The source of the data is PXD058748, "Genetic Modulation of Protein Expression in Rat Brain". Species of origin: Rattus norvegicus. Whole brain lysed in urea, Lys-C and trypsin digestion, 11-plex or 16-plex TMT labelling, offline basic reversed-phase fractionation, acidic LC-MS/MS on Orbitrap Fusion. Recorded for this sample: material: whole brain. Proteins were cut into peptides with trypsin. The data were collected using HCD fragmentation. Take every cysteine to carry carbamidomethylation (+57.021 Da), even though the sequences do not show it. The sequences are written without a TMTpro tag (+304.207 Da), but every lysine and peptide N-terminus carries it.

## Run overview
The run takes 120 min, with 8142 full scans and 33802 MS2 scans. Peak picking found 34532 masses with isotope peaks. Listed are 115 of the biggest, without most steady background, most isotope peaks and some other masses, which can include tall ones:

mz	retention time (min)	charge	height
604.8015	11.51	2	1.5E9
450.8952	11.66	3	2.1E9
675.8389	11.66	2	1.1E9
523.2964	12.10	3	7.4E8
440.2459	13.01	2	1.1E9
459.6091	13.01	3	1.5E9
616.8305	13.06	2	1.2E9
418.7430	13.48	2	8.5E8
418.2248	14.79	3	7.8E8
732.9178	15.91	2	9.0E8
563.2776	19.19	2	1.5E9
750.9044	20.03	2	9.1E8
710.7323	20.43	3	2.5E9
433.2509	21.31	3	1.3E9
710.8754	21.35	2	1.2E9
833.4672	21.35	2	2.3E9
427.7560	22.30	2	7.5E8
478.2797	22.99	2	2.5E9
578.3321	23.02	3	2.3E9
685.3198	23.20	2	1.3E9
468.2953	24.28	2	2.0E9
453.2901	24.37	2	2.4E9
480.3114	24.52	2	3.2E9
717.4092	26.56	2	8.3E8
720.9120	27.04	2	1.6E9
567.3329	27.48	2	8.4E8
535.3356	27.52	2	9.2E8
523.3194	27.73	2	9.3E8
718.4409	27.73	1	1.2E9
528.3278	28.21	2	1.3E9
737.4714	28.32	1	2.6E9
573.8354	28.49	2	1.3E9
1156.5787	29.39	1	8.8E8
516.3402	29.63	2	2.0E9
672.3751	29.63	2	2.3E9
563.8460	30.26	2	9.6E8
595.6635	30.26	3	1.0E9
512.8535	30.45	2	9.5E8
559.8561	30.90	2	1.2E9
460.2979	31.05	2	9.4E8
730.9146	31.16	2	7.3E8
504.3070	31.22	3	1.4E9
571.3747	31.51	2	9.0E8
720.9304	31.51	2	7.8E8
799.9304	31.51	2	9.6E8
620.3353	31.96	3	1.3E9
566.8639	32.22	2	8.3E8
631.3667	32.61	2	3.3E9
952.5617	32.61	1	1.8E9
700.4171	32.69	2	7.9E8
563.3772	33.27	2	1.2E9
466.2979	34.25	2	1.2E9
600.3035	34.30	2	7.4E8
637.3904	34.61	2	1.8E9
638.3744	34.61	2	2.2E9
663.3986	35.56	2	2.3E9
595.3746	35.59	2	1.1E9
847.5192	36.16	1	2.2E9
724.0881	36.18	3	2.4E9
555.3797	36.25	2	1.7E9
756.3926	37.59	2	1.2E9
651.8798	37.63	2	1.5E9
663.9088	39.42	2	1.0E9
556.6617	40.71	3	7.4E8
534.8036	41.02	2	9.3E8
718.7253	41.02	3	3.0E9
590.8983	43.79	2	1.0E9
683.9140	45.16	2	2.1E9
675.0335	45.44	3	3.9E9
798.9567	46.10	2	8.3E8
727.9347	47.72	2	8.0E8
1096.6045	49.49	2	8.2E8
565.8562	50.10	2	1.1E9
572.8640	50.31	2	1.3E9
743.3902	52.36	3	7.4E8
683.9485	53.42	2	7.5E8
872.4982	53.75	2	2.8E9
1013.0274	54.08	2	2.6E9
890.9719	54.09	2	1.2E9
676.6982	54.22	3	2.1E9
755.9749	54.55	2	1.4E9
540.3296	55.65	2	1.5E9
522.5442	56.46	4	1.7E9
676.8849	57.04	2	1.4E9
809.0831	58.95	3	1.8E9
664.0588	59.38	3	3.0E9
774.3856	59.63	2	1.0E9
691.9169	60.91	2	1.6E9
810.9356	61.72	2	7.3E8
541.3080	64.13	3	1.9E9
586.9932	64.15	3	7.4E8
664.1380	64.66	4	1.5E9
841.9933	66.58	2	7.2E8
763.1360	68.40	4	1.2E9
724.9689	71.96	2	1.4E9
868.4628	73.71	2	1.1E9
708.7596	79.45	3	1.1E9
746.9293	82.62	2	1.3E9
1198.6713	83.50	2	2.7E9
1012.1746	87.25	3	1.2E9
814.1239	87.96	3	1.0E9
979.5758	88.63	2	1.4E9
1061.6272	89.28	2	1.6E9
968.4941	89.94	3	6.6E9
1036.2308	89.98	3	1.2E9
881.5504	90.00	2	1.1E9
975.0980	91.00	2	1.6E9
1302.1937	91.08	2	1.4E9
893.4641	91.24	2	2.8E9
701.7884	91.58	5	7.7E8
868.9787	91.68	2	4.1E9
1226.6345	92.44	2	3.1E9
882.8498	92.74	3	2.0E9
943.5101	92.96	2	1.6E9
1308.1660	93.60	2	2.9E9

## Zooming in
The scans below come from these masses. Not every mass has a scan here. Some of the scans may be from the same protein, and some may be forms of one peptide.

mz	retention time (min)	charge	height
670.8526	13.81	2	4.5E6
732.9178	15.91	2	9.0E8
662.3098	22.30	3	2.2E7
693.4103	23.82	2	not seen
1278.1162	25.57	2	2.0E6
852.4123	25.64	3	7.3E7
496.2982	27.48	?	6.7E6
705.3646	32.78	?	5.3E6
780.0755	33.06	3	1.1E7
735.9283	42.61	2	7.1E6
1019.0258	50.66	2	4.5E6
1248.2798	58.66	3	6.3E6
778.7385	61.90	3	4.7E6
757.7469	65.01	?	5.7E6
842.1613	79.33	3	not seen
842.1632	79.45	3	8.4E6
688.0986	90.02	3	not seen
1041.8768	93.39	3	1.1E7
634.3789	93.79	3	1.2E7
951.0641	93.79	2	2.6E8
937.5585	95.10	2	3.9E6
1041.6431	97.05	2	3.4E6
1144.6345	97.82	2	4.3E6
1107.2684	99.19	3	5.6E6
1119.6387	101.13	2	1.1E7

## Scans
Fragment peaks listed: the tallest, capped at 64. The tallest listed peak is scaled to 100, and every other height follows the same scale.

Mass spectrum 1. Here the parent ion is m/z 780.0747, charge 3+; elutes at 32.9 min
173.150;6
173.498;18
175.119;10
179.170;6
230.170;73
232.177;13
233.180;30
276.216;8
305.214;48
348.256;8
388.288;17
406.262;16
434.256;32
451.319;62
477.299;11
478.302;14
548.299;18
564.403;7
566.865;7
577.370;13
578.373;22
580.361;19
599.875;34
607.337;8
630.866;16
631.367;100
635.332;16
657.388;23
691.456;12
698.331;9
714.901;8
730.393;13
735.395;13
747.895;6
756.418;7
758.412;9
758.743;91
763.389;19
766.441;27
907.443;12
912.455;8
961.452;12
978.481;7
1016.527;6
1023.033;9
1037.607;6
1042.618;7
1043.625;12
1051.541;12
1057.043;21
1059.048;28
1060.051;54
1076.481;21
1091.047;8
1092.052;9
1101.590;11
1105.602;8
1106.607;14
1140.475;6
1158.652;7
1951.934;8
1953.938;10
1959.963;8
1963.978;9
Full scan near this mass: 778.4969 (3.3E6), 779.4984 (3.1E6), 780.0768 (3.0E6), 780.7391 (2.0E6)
Assignments: y(1) = 451.319, y(2) = 580.361, y(3) = 766.441, y(4)²⁺ = 599.875, y(5)²⁺ = 657.388, y(6)²⁺ = 714.901, b(1) = 434.256, b(2) = 548.299, b(3) = 635.332, b(4) = 763.389, b(7) = 1140.475, b(6)-CH4SO = 961.452, b(7)-CH4SO = 1076.481, a(1) = 406.262, a(3) = 607.337, a(4) = 735.395, parent-CH4SO³⁺ = 758.743, intact tag = 305.214
Peptide: ENSQM(ox)DDKWEK [0.99]

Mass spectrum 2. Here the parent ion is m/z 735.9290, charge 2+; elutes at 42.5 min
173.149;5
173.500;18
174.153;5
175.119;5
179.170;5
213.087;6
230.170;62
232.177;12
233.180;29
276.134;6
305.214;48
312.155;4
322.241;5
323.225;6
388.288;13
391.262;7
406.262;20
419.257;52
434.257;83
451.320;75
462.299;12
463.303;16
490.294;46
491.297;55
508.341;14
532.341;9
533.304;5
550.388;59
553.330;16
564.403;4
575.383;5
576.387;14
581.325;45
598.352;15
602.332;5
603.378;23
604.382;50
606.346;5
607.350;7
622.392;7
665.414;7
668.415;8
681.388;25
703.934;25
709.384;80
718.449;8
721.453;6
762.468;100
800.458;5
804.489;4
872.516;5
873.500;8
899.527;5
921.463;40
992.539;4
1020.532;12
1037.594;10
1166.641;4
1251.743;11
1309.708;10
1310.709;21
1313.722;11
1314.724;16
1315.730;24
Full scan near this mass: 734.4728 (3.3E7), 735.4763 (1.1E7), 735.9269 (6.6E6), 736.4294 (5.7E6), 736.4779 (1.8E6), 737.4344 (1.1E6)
Assignments: y(1) = 451.320, y(2) = 550.388, y(3) = 665.414, y(4) = 762.468, y(6) = 1037.594, b(1) = 434.257, b(2) = 581.325, b(3) = 709.384, b(5) = 921.463, b(6) = 1020.532, y(5)-H2O = 872.516, y(5)-NH3 = 873.500, a(1) = 406.262, a(2) = 553.330, a(3) = 681.388, a(6) = 992.539, internal-PD = 213.087, internal-FQ = 276.134, internal-PDV = 312.155, intact tag = 305.214
Peptide: EFQPDVK [0.90]

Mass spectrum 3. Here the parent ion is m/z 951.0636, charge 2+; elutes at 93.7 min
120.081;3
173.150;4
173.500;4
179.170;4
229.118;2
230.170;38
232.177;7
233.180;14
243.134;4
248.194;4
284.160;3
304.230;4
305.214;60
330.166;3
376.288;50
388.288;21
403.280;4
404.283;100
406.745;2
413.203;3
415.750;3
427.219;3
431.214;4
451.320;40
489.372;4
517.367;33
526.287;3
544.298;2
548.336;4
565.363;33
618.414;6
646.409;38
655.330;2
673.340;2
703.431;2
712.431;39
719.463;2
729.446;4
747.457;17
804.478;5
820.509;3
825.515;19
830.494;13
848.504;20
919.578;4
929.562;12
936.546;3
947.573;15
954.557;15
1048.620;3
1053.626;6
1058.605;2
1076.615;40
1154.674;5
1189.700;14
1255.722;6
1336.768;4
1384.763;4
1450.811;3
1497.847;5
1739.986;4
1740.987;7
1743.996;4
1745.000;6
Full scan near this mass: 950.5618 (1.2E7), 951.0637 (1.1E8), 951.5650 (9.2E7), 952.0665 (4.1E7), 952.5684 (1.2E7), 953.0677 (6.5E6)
Assignments: y(1) = 451.320, y(2) = 565.363, y(3) = 712.431, y(4) = 825.515, y(5) = 954.557, y(6) = 1053.626, y(7) = 1154.674, y(8) = 1255.722, y(9) = 1384.763, y(10) = 1497.847, b(1) = 404.283, b(2) = 517.367, b(3) = 646.409, b(4) = 747.457, b(5) = 848.504, b(6) = 947.573, b(7) = 1076.615, b(8) = 1189.700, b(9) = 1336.768, b(10) = 1450.811, y(2)-NH3 = 548.336, y(5)-H2O = 936.546, b(4)-H2O = 729.446, b(5)-H2O = 830.494, b(6)-H2O = 929.562, b(7)-H2O = 1058.605, a(1) = 376.288, a(2) = 489.372, a(3) = 618.414, a(4) = 719.463, a(5) = 820.509, a(6) = 919.578, a(7) = 1048.620, internal-VE = 229.118, internal-LE = 243.134, internal-TVE = 330.166, internal-ETTV = 431.214, Imm-F = 120.081, intact tag = 305.214
Peptide: VLETTVEIFNK [0.99]

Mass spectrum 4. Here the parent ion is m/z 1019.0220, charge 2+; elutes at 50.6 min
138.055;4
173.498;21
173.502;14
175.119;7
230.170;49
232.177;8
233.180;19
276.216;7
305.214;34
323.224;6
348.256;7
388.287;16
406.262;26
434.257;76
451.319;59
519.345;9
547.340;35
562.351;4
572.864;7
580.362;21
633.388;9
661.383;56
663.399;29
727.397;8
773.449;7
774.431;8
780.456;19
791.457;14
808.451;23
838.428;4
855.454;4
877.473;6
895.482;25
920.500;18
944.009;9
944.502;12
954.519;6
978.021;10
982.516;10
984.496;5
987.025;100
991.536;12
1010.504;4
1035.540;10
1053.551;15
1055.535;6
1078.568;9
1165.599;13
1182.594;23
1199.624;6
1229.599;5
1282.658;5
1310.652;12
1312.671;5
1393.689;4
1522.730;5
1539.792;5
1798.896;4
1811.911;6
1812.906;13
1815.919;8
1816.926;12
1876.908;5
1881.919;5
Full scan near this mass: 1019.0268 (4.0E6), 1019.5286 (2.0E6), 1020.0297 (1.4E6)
Assignments: y(1) = 451.319, y(2) = 580.362, y(3) = 727.397, y(4) = 855.454, y(5) = 984.496, y(6) = 1055.535, y(8) = 1229.599, b(1) = 434.257, b(2) = 547.340, b(3) = 661.383, b(4) = 808.451, b(5) = 895.482, b(6) = 982.516, b(7) = 1053.551, b(8) = 1182.594, b(9) = 1310.652, y(2)-H2O = 562.351, y(3)-CH4SO = 663.399, y(4)-CH4SO = 791.457, y(4)-NH3 = 838.428, y(5)-CH4SO = 920.500, y(6)-CH4SO = 991.536, y(7)-CH4SO = 1078.568, y(8)-CH4SO = 1165.599, y(9)-CH4SO = 1312.671, y(11)-CH4SO = 1539.792, b(5)-H2O = 877.473, b(7)-H2O = 1035.540, b(10)-CH4SO = 1393.689, b(11)-CH4SO = 1522.730, a(1) = 406.262, a(2) = 519.345, a(3) = 633.388, a(4) = 780.456, a(6) = 954.519, a(9) = 1282.658, parent-CH4SO²⁺ = 987.025, parent-NH3²⁺ = 1010.504, intact tag = 305.214
Peptide: ELNFSSAEQM(ox)EK [0.99]

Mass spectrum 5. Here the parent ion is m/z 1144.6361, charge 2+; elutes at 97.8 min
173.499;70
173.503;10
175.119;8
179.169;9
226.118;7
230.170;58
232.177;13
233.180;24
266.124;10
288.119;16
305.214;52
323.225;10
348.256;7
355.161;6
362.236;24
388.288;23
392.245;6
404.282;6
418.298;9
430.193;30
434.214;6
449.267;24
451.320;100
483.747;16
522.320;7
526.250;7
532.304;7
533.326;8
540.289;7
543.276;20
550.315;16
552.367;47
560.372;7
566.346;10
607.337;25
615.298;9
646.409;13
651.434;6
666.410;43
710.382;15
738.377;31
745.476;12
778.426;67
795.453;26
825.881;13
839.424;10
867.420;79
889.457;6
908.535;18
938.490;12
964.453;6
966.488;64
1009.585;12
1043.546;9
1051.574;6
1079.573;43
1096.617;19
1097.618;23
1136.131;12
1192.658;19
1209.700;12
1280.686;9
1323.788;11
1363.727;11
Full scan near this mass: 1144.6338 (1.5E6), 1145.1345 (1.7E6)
Assignments: y(1) = 451.320, y(2) = 552.367, y(3) = 666.410, y(4) = 795.453, y(5) = 908.535, y(6) = 1009.585, y(7) = 1096.617, y(8) = 1209.700, b(1) = 362.236, b(2) = 449.267, b(3) = 550.315, b(4) = 607.337, b(5) = 738.377, b(6) = 867.420, b(7) = 966.488, b(8) = 1079.573, b(9) = 1192.658, y(4)-NH3 = 778.426, b(3)-H2O = 532.304, a(3) = 522.320, a(5) = 710.382, a(6) = 839.424, a(7) = 938.490, a(8) = 1051.574, parent-NH3²⁺ = 1136.131, intact tag = 305.214, y(7) iso1 = 1097.618
Peptide: GSTGMEVLLSTLENTK [0.99]

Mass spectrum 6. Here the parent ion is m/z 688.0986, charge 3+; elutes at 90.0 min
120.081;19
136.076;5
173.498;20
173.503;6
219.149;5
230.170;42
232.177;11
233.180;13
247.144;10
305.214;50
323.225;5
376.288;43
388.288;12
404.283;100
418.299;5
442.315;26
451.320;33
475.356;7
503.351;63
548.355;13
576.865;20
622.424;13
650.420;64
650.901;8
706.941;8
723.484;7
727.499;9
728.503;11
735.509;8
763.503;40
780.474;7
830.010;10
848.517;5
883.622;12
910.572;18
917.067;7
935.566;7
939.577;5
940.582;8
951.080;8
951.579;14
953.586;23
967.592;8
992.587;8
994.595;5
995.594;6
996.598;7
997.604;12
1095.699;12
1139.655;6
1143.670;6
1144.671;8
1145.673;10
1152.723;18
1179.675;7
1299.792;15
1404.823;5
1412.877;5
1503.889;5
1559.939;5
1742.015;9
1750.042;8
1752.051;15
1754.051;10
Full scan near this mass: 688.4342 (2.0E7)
Assignments: y(1) = 451.320, y(2) = 883.622, y(2)²⁺ = 442.315, y(4) = 1095.699, y(4)²⁺ = 548.355, y(5) = 1152.723, y(5)²⁺ = 576.865, y(6) = 1299.792, y(7) = 1412.877, y(7)²⁺ = 706.941, y(8) = 1559.939, y(8)²⁺ = 780.474, y(9)²⁺ = 830.010, b(1) = 404.283, b(2) = 503.351, b(3) = 650.420, b(4) = 763.503, b(5) = 910.572, b(6) = 967.592, b(8) = 1179.675, a(1) = 376.288, a(2) = 475.356, a(3) = 622.424, a(4) = 735.509, internal-VF-CO = 219.149, internal-VF = 247.144, Imm-F = 120.081, intact tag = 305.214
Peptide: VVFIFGPDKK [0.99]

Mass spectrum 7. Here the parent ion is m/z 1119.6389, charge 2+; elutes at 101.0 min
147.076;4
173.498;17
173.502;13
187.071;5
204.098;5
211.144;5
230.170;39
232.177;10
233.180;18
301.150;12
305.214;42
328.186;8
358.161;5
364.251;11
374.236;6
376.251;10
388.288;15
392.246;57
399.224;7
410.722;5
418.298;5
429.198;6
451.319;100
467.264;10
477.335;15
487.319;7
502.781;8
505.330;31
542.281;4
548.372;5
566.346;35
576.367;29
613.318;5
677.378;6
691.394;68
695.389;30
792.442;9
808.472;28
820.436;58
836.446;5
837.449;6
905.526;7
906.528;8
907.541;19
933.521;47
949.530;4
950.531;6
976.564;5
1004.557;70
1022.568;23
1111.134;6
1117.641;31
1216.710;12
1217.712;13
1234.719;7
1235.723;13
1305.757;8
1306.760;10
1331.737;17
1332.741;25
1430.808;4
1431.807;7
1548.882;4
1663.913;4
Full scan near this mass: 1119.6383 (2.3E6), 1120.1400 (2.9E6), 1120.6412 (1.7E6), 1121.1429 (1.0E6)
Assignments: y(1) = 451.319, y(2) = 566.346, y(3) = 695.389, y(4) = 808.472, y(5) = 907.541, y(6) = 1022.568, y(8) = 1234.719, y(9) = 1305.757, b(1) = 392.246, b(2) = 505.330, b(3) = 576.367, b(4) = 691.394, b(5) = 820.436, b(6) = 933.521, b(7) = 1004.557, b(8) = 1117.641, b(9) = 1216.710, b(10) = 1331.737, b(11) = 1430.808, y(3)-H2O = 677.378, b(2)-H2O = 487.319, a(1) = 364.251, a(2) = 477.335, a(3) = 548.372, a(5) = 792.442, a(6) = 905.526, a(7) = 976.564, parent-NH3²⁺ = 1111.134, internal-AD = 187.071, internal-LVD = 328.186, internal-DEL = 358.161, internal-ALVD = 399.224, internal-LADE = 429.198, intact tag = 305.214, b(9) iso1 = 1217.712, y(9) iso1 = 1306.760, b(10) iso1 = 1332.741, b(11) iso1 = 1431.807
Peptide: SLADELALVDVLEDK [0.99]

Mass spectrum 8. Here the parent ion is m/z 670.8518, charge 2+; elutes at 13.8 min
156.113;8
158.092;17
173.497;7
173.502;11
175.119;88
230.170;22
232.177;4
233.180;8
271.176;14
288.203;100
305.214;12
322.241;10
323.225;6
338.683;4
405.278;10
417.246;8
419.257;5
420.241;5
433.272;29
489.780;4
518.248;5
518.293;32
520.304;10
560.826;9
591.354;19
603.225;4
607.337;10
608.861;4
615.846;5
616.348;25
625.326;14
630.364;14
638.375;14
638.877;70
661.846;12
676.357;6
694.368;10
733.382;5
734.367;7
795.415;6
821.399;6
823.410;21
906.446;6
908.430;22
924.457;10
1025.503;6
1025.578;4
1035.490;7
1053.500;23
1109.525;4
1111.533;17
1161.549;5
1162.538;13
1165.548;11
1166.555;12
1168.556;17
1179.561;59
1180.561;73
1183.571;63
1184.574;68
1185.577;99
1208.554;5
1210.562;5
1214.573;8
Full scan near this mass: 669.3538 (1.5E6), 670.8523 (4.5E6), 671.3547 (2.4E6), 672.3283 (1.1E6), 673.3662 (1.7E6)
Assignments: y(1) = 175.119, y(2) = 288.203, y(3) = 417.246, y(4) = 518.293, y(6) = 734.367, y(7) = 821.399, y(8) = 908.430, b(1) = 433.272, b(2) = 520.304, b(3) = 607.337, b(4) = 694.368, b(5) = 823.410, b(6) = 924.457, b(7) = 1053.500, y(1)-NH3 = 158.092, y(2)-NH3 = 271.176, b(4)-H2O = 676.357, b(6)-H2O = 906.446, b(7)-H2O = 1035.490, a(1) = 405.278, a(5) = 795.415, a(7) = 1025.503, parent-H2O²⁺ = 661.846, intact tag = 305.214
Peptide: QSSSETELR [0.99]

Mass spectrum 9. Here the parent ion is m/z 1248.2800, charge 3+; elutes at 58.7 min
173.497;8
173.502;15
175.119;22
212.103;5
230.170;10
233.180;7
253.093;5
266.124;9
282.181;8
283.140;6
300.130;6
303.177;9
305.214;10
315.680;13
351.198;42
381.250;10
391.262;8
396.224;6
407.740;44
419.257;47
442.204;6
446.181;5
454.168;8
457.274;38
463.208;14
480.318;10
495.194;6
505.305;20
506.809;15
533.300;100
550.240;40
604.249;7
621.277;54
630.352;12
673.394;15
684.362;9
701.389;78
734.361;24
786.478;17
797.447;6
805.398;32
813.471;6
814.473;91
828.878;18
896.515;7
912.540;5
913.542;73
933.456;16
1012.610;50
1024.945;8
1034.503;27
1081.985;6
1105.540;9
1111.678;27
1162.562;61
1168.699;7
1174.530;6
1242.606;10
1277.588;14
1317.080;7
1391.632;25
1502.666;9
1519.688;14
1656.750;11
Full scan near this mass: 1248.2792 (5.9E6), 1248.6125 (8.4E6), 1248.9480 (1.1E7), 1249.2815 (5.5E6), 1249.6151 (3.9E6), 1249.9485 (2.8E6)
Assignments: y(1) = 175.119, y(2) = 303.177, y(3) = 463.208, y(4) = 550.240, y(5) = 621.277, y(6) = 734.361, y(7) = 805.398, y(8) = 933.456, y(9) = 1034.503, y(10) = 1105.540, y(11) = 1162.562, y(12) = 1277.588, y(13) = 1391.632, y(14) = 1519.688, y(15) = 1656.750, y(15)²⁺ = 828.878, y(18)²⁺ = 1024.945, b(1) = 419.257, b(2) = 533.300, b(3) = 630.352, b(4) = 701.389, b(5) = 814.473, b(6) = 913.542, b(7) = 1012.610, b(8) = 1111.678, b(9) = 1168.699, y(3)-NH3 = 446.181, y(5)-NH3 = 604.249, y(14)-NH3 = 1502.666, b(4)-NH3 = 684.362, b(5)-NH3 = 797.447, b(6)-NH3 = 896.515, a(1) = 391.262, a(2) = 505.305, a(4) = 673.394, a(5) = 786.478, parent-NH3³⁺ = 1242.606, internal-NP = 212.103, internal-DH = 253.093, internal-HQ = 266.124, internal-PAI = 282.181, internal-NPA = 283.140, internal-NGQ = 300.130, internal-PAIV = 381.250, internal-NPAI = 396.224, internal-PAIVV = 480.318, internal-DHQN = 495.194, intact tag = 305.214
Peptide: NNPAIVVVGNNGQINYDHQNDGATQALASCQR [0.99]

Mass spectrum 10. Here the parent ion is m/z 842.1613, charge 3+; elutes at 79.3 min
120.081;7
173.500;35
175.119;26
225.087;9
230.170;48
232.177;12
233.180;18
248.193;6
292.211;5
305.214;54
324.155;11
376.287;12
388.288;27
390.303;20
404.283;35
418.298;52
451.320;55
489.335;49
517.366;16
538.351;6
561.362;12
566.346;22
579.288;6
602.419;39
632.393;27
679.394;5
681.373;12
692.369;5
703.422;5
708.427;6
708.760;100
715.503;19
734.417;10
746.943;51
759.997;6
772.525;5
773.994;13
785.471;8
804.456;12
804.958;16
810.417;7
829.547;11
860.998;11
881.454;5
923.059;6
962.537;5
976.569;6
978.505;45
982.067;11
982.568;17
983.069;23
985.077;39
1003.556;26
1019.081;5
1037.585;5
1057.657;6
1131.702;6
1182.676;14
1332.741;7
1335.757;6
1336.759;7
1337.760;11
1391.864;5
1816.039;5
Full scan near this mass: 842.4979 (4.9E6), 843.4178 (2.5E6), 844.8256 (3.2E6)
Assignments: y(1) = 451.320, y(2) = 566.346, y(3) = 681.373, y(4) = 810.417, y(5) = 881.454, y(6) = 978.505, y(8)²⁺ = 734.417, b(1) = 418.298, b(2) = 489.335, b(3) = 602.419, b(4) = 715.503, b(5) = 772.525, b(6) = 829.547, b(8) = 1057.657, b(10)²⁺ = 773.994, b(15)²⁺ = 1037.585, a(1) = 390.303, intact tag = 305.214
Peptide: LAILGGVEGKPAEDDK [0.99]

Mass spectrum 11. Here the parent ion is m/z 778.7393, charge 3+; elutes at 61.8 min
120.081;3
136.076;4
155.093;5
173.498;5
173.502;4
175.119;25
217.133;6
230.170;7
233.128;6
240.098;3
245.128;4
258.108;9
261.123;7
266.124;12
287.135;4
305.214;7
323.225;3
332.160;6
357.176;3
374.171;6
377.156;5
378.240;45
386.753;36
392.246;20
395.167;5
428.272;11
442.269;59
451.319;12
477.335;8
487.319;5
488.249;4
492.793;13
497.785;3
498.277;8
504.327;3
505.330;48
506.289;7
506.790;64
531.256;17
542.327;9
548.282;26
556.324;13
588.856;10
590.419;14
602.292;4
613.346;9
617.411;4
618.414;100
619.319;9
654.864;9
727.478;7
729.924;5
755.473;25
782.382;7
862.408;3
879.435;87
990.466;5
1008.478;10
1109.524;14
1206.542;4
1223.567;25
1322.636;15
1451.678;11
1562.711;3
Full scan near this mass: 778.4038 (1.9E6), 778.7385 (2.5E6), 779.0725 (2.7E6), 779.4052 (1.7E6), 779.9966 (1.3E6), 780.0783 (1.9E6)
Assignments: y(1) = 175.119, y(4) = 548.282, y(5) = 619.319, y(6) = 782.382, y(7) = 879.435, y(8) = 1008.478, y(9) = 1109.524, y(10) = 1223.567, y(11) = 1322.636, y(12) = 1451.678, b(1) = 392.246, b(2) = 505.330, b(3) = 618.414, b(4) = 755.473, b(4)²⁺ = 378.240, b(5)²⁺ = 442.269, b(6)²⁺ = 506.790, b(7)²⁺ = 556.324, b(8)²⁺ = 613.346, y(2)-NH3 = 287.135, y(4)-NH3 = 531.256, y(5)-NH3 = 602.292, y(7)-NH3 = 862.408, y(8)-H2O = 990.466, y(10)-NH3 = 1206.542, y(13)-NH3 = 1562.711, b(2)-H2O = 487.319, b(6)-H2O²⁺ = 497.785, b(6)-NH3²⁺ = 498.277, b(9)-H2O²⁺ = 654.864, a(2) = 477.335, a(3) = 590.419, a(4) = 727.478, internal-PF-CO = 217.133, internal-PY-CO = 233.128, internal-QE-H2O = 240.098, internal-PF = 245.128, internal-QE = 258.108, internal-PY = 261.123, internal-HQ = 266.124, internal-PYA = 332.160, internal-QEV = 357.176, internal-PFE = 374.171, internal-HQE-H2O = 377.156, internal-HQE = 395.167, Imm-F = 120.081, Imm-Y = 136.076, intact tag = 305.214
Peptide: SLIHQEVNTEPYAPFER [0.99]

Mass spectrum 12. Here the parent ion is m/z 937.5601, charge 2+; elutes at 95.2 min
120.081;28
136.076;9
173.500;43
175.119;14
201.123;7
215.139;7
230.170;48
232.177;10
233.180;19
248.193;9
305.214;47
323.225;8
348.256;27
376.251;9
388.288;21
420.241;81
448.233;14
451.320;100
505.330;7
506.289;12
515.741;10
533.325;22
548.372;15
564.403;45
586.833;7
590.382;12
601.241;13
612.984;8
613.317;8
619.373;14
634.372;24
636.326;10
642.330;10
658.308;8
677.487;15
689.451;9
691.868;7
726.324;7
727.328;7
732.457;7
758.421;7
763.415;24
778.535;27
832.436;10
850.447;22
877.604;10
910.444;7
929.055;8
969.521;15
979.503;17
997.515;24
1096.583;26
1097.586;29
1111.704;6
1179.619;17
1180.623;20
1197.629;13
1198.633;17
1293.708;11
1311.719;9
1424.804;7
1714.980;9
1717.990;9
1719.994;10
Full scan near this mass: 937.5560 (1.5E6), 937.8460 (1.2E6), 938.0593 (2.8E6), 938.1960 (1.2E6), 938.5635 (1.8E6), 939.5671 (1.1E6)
Assignments: y(1) = 451.320, y(2) = 564.403, y(3) = 677.487, y(4) = 778.535, y(5) = 877.604, y(7) = 1111.704, b(1) = 420.241, b(2) = 533.325, b(3) = 634.372, b(4) = 763.415, b(5) = 850.447, b(6) = 997.515, b(7) = 1096.583, b(8) = 1197.629, b(5)-H2O = 832.436, b(6)-H2O = 979.503, b(8)-H2O = 1179.619, a(2) = 505.330, a(6) = 969.521, internal-VT = 201.123, internal-LT = 215.139, Imm-F = 120.081, intact tag = 305.214, b(7) iso1 = 1097.586, b(8)-H2O iso1 = 1180.623, b(8) iso1 = 1198.633
Peptide: DLTESFVTILK [0.99]

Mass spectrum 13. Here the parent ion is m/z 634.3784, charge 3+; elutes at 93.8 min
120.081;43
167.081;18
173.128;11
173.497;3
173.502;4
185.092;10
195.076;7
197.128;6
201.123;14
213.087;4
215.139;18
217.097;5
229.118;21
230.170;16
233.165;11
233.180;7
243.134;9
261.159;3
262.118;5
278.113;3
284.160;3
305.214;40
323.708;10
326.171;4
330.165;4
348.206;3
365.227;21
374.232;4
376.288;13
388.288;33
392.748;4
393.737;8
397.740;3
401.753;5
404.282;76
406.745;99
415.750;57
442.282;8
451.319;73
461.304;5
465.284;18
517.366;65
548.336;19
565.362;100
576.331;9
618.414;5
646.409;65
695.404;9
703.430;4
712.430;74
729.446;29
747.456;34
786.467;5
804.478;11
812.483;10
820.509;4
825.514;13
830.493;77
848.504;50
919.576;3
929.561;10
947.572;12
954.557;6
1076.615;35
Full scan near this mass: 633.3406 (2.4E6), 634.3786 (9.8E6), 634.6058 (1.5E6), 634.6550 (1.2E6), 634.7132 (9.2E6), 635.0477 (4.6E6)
Same neutral mass as scan 3, at another charge and at about the same time. Recurring here: that scan's b(5), b(6), b(7), y(1), y(2), y(3), y(4) and y(5).
Assignments: y(1) = 451.319, y(2) = 565.362, y(3) = 712.430, y(4) = 825.514, y(5) = 954.557, b(1) = 404.282, b(2) = 517.366, b(3) = 646.409, b(4) = 747.456, b(5) = 848.504, b(6) = 947.572, b(7) = 1076.615, y(2)-NH3 = 548.336, y(3)-NH3 = 695.404, y(3)-NH3²⁺ = 348.206, b(4)-H2O = 729.446, b(5)-H2O = 830.493, b(6)-H2O = 929.561, a(1) = 376.288, a(3) = 618.414, a(5) = 820.509, a(6) = 919.576, internal-TV-CO = 173.128, internal-TV = 201.123, internal-LE-CO = 215.139, internal-VE = 229.118, internal-IF-CO = 233.165, internal-LE = 243.134, internal-IF = 261.159, internal-FN = 262.118, internal-TVE = 330.165, Imm-F = 120.081, intact tag = 305.214
Peptide: VLETTVEIFNK [0.99]

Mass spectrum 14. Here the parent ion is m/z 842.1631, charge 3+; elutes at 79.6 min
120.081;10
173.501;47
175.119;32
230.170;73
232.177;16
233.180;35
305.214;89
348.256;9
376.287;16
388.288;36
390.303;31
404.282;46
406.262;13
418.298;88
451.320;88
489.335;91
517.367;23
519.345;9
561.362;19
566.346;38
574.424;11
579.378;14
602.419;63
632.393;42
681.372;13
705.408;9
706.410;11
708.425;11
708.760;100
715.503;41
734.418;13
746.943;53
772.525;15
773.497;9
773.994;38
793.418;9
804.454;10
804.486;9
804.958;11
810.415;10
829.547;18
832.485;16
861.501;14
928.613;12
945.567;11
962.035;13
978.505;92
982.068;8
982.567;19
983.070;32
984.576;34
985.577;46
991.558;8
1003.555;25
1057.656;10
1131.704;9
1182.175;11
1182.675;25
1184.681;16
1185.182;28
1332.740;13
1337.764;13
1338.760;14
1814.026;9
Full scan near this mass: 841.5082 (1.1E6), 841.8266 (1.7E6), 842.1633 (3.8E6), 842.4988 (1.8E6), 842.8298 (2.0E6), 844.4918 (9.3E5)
Same precursor as scan 10 and at about the same time. Shared peaks include that scan's b(8), b(10)²⁺, y(1), y(2), y(3), y(4), y(6) and y(8)²⁺.
Assignments: y(1) = 451.320, y(2) = 566.346, y(3) = 681.372, y(4) = 810.415, y(6) = 978.505, y(8)²⁺ = 734.418, y(13)²⁺ = 962.035, b(1) = 418.298, b(2) = 489.335, b(3) = 602.419, b(4) = 715.503, b(5) = 772.525, b(6) = 829.547, b(7) = 928.613, b(8) = 1057.656, b(10)²⁺ = 773.994, a(1) = 390.303, a(3) = 574.424, intact tag = 305.214
Peptide: LAILGGVEGKPAEDDK [0.99]

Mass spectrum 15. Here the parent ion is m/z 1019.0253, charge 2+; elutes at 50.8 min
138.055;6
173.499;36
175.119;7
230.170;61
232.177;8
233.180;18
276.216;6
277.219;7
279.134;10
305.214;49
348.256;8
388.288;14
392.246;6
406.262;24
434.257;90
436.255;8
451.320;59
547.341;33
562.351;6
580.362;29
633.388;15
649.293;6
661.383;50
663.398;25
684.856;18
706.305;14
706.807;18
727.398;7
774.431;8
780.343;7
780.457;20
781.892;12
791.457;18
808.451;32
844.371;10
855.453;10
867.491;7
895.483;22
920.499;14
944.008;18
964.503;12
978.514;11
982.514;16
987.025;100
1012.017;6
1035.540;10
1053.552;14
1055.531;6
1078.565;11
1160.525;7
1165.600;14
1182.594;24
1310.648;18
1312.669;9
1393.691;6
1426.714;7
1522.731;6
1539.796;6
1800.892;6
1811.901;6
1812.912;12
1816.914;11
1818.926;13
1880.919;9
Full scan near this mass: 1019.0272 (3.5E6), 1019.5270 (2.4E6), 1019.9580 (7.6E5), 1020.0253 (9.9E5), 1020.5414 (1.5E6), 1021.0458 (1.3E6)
Same precursor as scan 4 and at about the same time. The peaks in common include scan 4's b(7), b(8), b(9), y(1), y(2), y(3), y(4) and y(6).
Assignments: y(1) = 451.320, y(2) = 580.362, y(3) = 727.398, y(4) = 855.453, y(6) = 1055.531, b(1) = 434.257, b(2) = 547.341, b(3) = 661.383, b(4) = 808.451, b(5) = 895.483, b(6) = 982.514, b(7) = 1053.552, b(8) = 1182.594, b(9) = 1310.648, y(2)-H2O = 562.351, y(3)-CH4SO = 663.398, y(4)-CH4SO = 791.457, y(5)-CH4SO = 920.499, y(7)-CH4SO = 1078.565, y(8)-CH4SO = 1165.600, y(9)-CH4SO = 1312.669, y(10)-CH4SO = 1426.714, y(11)-CH4SO = 1539.796, b(6)-H2O = 964.503, b(7)-H2O = 1035.540, b(10)-CH4SO = 1393.691, b(11)-CH4SO = 1522.731, a(1) = 406.262, a(3) = 633.388, a(4) = 780.457, a(5) = 867.491, parent-CH4SO²⁺ = 987.025, intact tag = 305.214
Peptide: ELNFSSAEQM(ox)EK [0.99]

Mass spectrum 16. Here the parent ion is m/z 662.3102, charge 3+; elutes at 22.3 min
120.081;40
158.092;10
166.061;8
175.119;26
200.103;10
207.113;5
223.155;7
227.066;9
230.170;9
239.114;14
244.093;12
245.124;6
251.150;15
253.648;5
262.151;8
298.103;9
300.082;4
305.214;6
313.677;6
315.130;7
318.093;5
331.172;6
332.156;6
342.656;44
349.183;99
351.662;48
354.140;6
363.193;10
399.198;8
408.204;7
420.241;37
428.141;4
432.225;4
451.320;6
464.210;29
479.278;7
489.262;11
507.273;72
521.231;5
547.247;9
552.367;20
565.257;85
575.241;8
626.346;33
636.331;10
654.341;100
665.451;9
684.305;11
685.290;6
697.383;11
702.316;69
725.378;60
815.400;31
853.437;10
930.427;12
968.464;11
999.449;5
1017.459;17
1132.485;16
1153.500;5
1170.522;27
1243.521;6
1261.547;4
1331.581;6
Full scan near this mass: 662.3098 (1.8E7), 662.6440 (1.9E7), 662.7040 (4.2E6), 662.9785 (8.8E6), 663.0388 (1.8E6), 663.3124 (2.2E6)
Assignments: y(1) = 175.119, y(2) = 262.151, y(3) = 349.183, y(4) = 464.210, y(5) = 565.257, y(6) = 702.316, y(6)²⁺ = 351.662, y(7) = 815.400, y(7)²⁺ = 408.204, y(8) = 930.427, y(9) = 1017.459, y(10) = 1132.485, y(12) = 1331.581, b(1) = 420.241, b(2) = 507.273, b(3) = 654.341, b(4) = 725.378, b(5) = 853.437, b(6) = 968.464, b(8) = 1170.522, y(1)-NH3 = 158.092, y(2)-NH3 = 245.124, y(3)-H2O = 331.172, y(3)-NH3 = 332.156, y(5)-H2O = 547.247, y(6)-H2O = 684.305, y(6)-NH3 = 685.290, y(6)-H2O²⁺ = 342.656, y(7)-H2O²⁺ = 399.198, y(9)-H2O = 999.449, y(11)-NH3 = 1243.521, b(2)-H2O = 489.262, b(3)-H2O = 636.331, b(8)-NH3 = 1153.500, a(2) = 479.278, a(3) = 626.346, a(4) = 697.383, internal-AQ = 200.103, internal-IH-CO = 223.155, internal-HT = 239.114, internal-QD = 244.093, internal-IH = 251.150, internal-DSD-H2O = 300.082, internal-AQD = 315.130, internal-DSD = 318.093, internal-HTD = 354.140, Imm-F = 120.081, intact tag = 305.214
Peptide: DSFAQDSDIHTDSSR [0.99]

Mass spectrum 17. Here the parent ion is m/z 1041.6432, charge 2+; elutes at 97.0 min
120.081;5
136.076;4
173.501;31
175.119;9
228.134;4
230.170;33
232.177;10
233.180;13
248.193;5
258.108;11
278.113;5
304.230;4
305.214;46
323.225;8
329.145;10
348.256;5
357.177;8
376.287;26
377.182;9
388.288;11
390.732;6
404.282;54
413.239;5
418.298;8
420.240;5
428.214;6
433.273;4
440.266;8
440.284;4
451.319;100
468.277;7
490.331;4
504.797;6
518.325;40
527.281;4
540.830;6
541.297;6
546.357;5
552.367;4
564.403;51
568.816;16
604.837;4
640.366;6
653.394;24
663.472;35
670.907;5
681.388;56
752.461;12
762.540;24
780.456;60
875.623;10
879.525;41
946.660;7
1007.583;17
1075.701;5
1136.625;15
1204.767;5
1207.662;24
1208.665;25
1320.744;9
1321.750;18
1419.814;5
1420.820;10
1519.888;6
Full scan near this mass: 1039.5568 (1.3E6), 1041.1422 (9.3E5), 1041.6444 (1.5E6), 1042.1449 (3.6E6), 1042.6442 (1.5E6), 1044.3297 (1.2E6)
Assignments: y(1) = 451.319, y(2) = 564.403, y(3) = 663.472, y(4) = 762.540, y(5) = 875.623, y(6) = 946.660, y(7) = 1075.701, b(1) = 404.282, b(2) = 518.325, b(3) = 681.388, b(4) = 780.456, b(5) = 879.525, b(6) = 1007.583, b(7) = 1136.625, b(8) = 1207.662, b(9) = 1320.744, b(10) = 1419.814, a(1) = 376.287, a(2) = 490.331, a(3) = 653.394, a(4) = 752.461, internal-VQ = 228.134, internal-QE = 258.108, internal-NY = 278.113, internal-QEA = 329.145, internal-VQE = 357.177, internal-NYV = 377.182, internal-EAIV = 413.239, internal-VQEA = 428.214, Imm-Y = 136.076, intact tag = 305.214, b(8) iso1 = 1208.665
Peptide: VNYVVQEAIVVIK [0.99]

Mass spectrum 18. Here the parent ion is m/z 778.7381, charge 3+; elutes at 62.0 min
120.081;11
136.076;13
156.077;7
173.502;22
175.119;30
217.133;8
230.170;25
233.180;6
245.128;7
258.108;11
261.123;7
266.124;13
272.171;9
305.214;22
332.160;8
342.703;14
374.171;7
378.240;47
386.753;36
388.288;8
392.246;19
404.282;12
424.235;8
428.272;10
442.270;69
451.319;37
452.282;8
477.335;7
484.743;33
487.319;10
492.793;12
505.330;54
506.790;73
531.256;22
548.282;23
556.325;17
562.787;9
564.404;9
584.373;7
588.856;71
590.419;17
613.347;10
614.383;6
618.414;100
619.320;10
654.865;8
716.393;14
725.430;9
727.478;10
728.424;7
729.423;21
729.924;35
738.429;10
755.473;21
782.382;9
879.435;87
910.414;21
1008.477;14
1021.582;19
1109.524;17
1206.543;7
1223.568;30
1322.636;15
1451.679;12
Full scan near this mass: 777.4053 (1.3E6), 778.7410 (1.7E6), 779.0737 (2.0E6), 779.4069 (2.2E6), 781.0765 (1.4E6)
Same precursor as scan 11 and at about the same time. The peaks in common include scan 11's y(5), y(6), y(7), y(8), y(9), y(10), y(11) and y(12).
Assignments: y(1) = 175.119, y(4) = 548.282, y(5) = 619.320, y(6) = 782.382, y(7) = 879.435, y(8) = 1008.477, y(9) = 1109.524, y(10) = 1223.568, y(11) = 1322.636, y(12) = 1451.679, b(1) = 392.246, b(2) = 505.330, b(3) = 618.414, b(4) = 755.473, b(4)²⁺ = 378.240, b(5)²⁺ = 442.270, b(6)²⁺ = 506.790, b(7)²⁺ = 556.325, b(8)²⁺ = 613.347, y(4)-NH3 = 531.256, y(10)-NH3 = 1206.543, b(2)-H2O = 487.319, b(9)-H2O²⁺ = 654.865, a(2) = 477.335, a(3) = 590.419, a(4) = 727.478, internal-PF-CO = 217.133, internal-PF = 245.128, internal-QE = 258.108, internal-PY = 261.123, internal-HQ = 266.124, internal-PYA = 332.160, internal-PFE = 374.171, Imm-F = 120.081, Imm-Y = 136.076, intact tag = 305.214
Peptide: SLIHQEVNTEPYAPFER [0.99]

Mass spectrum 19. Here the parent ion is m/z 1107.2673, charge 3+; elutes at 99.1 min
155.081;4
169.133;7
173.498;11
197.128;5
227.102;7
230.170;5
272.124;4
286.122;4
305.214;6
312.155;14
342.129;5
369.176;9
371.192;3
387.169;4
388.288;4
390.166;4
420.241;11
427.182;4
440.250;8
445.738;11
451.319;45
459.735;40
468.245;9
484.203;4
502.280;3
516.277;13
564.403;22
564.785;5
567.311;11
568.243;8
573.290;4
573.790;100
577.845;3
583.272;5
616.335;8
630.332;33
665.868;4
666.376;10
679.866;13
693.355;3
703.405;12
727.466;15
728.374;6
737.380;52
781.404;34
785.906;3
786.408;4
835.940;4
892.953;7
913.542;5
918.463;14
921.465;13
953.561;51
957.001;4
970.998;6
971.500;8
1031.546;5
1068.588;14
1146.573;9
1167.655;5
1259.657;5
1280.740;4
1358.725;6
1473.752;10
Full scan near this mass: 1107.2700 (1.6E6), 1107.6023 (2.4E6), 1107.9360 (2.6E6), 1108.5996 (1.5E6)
Assignments: y(1) = 451.319, y(2) = 564.403, y(3) = 727.466, y(5) = 953.561, y(6) = 1068.588, y(7) = 1167.655, y(8) = 1280.740, b(1) = 420.241, b(2) = 567.311, b(3) = 666.376, b(4) = 781.404, b(5) = 918.463, b(5)²⁺ = 459.735, b(6) = 1031.546, b(6)²⁺ = 516.277, b(7) = 1146.573, b(7)²⁺ = 573.790, b(8) = 1259.657, b(8)²⁺ = 630.332, b(9) = 1358.725, b(9)²⁺ = 679.866, b(10) = 1473.752, b(10)²⁺ = 737.380, b(11)²⁺ = 785.906, b(13)²⁺ = 892.953, b(14)²⁺ = 921.465, b(15)²⁺ = 970.998, b(7)-H2O²⁺ = 564.785, b(10)-H2O²⁺ = 728.374, internal-PV-CO = 169.133, internal-PV = 197.128, internal-PE = 227.102, internal-VDG = 272.124, internal-VDP = 312.155, internal-DPE = 342.129, internal-PVDG = 369.176, internal-VDGV = 371.192, internal-PEY = 390.166, internal-DPVD = 427.182, internal-PVDGV = 468.245, intact tag = 305.214, b(11)²⁺ iso1 = 786.408, b(15)²⁺ iso1 = 971.500
Peptide: DFVDHIDLVDPVDGVVLVDPEYLK [0.99]

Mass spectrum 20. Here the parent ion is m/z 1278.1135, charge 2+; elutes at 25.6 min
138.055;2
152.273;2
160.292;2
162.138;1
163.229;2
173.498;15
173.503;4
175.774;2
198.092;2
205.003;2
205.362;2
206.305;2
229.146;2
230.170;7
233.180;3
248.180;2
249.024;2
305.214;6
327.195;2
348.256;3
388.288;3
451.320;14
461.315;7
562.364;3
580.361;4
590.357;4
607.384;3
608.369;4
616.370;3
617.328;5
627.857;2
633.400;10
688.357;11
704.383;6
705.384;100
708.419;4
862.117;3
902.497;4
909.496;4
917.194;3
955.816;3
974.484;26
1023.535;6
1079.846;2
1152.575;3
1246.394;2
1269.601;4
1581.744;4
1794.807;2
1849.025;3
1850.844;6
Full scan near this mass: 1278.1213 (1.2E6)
Assignments: y(1) = 451.320, y(2) = 580.361, y(4) = 708.419, y(7) = 909.496, y(9) = 1023.535, y(10) = 1152.575, y(13) = 1581.744, y(16) = 1850.844, b(1) = 461.315, b(2) = 590.357, b(3) = 705.384, b(6) = 974.484, b(3)-NH3 = 688.357, a(2) = 562.364, parent-NH3²⁺ = 1269.601, intact tag = 305.214
Peptide: REDPGDNWEEGGGGSGAEK [0.99]

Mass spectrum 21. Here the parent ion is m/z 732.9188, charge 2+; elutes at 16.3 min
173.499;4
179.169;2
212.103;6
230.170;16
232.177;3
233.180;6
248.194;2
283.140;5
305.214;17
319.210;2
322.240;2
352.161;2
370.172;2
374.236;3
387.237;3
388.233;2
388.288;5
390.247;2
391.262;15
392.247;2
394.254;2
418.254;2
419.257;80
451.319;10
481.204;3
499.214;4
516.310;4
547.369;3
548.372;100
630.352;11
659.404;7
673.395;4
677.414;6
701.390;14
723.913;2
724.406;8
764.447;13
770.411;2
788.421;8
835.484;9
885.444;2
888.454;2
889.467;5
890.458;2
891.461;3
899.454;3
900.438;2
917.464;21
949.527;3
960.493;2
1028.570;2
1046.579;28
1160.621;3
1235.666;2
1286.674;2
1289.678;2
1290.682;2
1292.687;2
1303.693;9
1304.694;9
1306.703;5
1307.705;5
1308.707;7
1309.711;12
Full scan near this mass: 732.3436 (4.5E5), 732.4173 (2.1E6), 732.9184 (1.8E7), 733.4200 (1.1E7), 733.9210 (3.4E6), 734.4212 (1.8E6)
Assignments: y(1) = 451.319, y(2) = 548.372, y(3) = 677.414, y(4) = 764.447, y(5) = 835.484, y(6) = 949.527, y(7) = 1046.579, b(1) = 419.257, b(2) = 516.310, b(3) = 630.352, b(4) = 701.390, b(5) = 788.421, b(6) = 917.464, y(3)-H2O = 659.404, y(7)-H2O = 1028.570, b(5)-H2O = 770.411, b(6)-H2O = 899.454, b(6)-NH3 = 900.438, a(1) = 391.262, a(4) = 673.395, a(6) = 889.467, parent-H2O²⁺ = 723.913, parent-NH3²⁺ = 724.406, internal-PN = 212.103, internal-PNA = 283.140, internal-PNAS = 370.172, internal-PNASE = 499.214, intact tag = 305.214
Peptide: NPNASEPK [0.99]

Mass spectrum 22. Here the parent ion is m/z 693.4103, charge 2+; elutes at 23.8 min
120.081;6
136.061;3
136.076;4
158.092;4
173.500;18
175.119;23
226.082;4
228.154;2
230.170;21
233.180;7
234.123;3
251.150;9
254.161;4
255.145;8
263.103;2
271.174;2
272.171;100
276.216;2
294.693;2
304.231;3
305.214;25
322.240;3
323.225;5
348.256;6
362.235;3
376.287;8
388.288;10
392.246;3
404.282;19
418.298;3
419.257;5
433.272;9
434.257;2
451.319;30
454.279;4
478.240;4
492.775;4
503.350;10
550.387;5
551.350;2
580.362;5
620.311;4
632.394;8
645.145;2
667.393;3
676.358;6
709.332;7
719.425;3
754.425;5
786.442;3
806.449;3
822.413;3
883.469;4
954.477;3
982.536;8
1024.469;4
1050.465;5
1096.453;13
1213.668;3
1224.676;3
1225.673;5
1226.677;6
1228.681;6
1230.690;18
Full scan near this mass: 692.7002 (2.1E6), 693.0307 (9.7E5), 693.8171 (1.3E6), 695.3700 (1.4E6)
Assignments: y(1) = 451.319, y(2) = 580.362, y(3) = 667.393, y(4) = 754.425, y(5)²⁺ = 434.257, y(6) = 982.536, b(1) = 404.282, b(3) = 632.394, b(4) = 719.425, b(5) = 806.449, a(1) = 376.287, intact tag = 305.214
Peptide: VDISSEK [0.90]

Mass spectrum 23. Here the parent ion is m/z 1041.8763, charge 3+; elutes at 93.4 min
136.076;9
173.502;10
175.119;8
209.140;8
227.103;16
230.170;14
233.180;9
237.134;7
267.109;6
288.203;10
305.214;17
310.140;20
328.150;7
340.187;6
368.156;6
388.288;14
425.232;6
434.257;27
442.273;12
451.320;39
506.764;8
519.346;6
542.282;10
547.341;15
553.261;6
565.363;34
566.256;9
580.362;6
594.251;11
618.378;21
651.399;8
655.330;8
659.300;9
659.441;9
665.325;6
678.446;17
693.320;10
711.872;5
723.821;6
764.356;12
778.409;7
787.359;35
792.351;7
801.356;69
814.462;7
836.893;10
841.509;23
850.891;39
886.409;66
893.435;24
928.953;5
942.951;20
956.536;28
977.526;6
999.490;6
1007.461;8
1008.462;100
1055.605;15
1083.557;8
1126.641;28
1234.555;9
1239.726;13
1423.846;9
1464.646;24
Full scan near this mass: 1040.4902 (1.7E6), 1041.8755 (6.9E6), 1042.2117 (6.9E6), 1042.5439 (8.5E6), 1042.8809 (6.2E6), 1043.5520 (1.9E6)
Assignments: y(1) = 451.320, y(2) = 565.363, y(3) = 678.446, y(4) = 841.509, y(5) = 956.536, y(6) = 1055.605, y(7) = 1126.641, y(8) = 1239.726, y(10) = 1423.846, b(1) = 434.257, b(2) = 547.341, b(3) = 618.378, b(4) = 778.409, b(5) = 893.435, b(6) = 1008.462, b(8) = 1234.555, b(10) = 1464.646, b(11)²⁺ = 801.356, b(12)²⁺ = 850.891, b(13)²⁺ = 886.409, b(14)²⁺ = 942.951, b(15)²⁺ = 999.490, b(11)-H2O²⁺ = 792.351, a(2) = 519.346, internal-HV-CO = 209.140, internal-PE = 227.103, internal-HV = 237.134, internal-EH = 267.109, internal-PET-H2O = 310.140, internal-PET = 328.150, internal-TEH = 368.156, internal-PETEH = 594.251, internal-PETEHV = 693.320, Imm-Y = 136.076, intact tag = 305.214
Peptide: ELACDDPETEHVALIAVDYLNK [0.99]

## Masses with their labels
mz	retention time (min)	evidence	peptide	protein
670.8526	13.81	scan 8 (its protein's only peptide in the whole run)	QSSSETELR	Arpp21 (rests on one peptide)
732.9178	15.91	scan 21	NPNASEPK	Atp1a1
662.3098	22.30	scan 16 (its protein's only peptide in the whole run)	DSFAQDSDIHTDSSR	Acbd5 (rests on one peptide)
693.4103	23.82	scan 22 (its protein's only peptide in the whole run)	VDISSEK	Cimap3 (rests on one peptide)
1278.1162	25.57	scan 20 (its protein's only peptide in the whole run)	REDPGDNWEEGGGGSGAEK	Cdv3 (rests on one peptide)
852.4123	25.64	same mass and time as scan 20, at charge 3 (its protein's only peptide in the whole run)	REDPGDNWEEGGGGSGAEK	Cdv3 (rests on one peptide)
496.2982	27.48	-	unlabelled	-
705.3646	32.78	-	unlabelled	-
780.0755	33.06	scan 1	ENSQM(ox)DDKWEK	Vps35
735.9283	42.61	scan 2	EFQPDVK	Ttc3
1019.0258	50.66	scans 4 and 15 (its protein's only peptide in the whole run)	ELNFSSAEQM(ox)EK	Pde6d (rests on one peptide)
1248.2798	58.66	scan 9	NNPAIVVVGNNGQINYDHQNDGATQALASCQR	Lman1
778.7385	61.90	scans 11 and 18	SLIHQEVNTEPYAPFER	Ttc3
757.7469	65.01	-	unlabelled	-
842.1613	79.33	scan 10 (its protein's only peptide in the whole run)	LAILGGVEGKPAEDDK	Entpd6 (rests on one peptide)
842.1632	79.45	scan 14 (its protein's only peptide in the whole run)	LAILGGVEGKPAEDDK	Entpd6 (rests on one peptide)
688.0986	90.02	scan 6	VVFIFGPDKK	Prdx6
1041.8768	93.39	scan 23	ELACDDPETEHVALIAVDYLNK	Ahsg
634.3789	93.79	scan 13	VLETTVEIFNK	Vps35
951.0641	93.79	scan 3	VLETTVEIFNK	Vps35
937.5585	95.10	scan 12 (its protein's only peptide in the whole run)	DLTESFVTILK	Ap4e1 (rests on one peptide)
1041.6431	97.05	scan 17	VNYVVQEAIVVIK	Ap1b1
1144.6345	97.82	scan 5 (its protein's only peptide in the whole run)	GSTGMEVLLSTLENTK	Agtpbp1 (rests on one peptide)
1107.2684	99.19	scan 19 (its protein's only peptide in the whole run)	DFVDHIDLVDPVDGVVLVDPEYLK	Arrb1 (rests on one peptide)
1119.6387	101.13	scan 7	SLADELALVDVLEDK	Ldhb

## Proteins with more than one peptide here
- Scans 1, 3 and 13: 2 peptides of Vacuolar protein sorting-associated protein 35 (Vps35, A0A8I6AI89). These scans cover residues 372-382 and 545-555 of its 796 residues.
- Scans 2, 11 and 18: 2 peptides of E3 ubiquitin-protein ligase TTC3 (Ttc3, D3ZSP7). These scans cover residues 1232-1238 and 1476-1492 of its 2000 residues.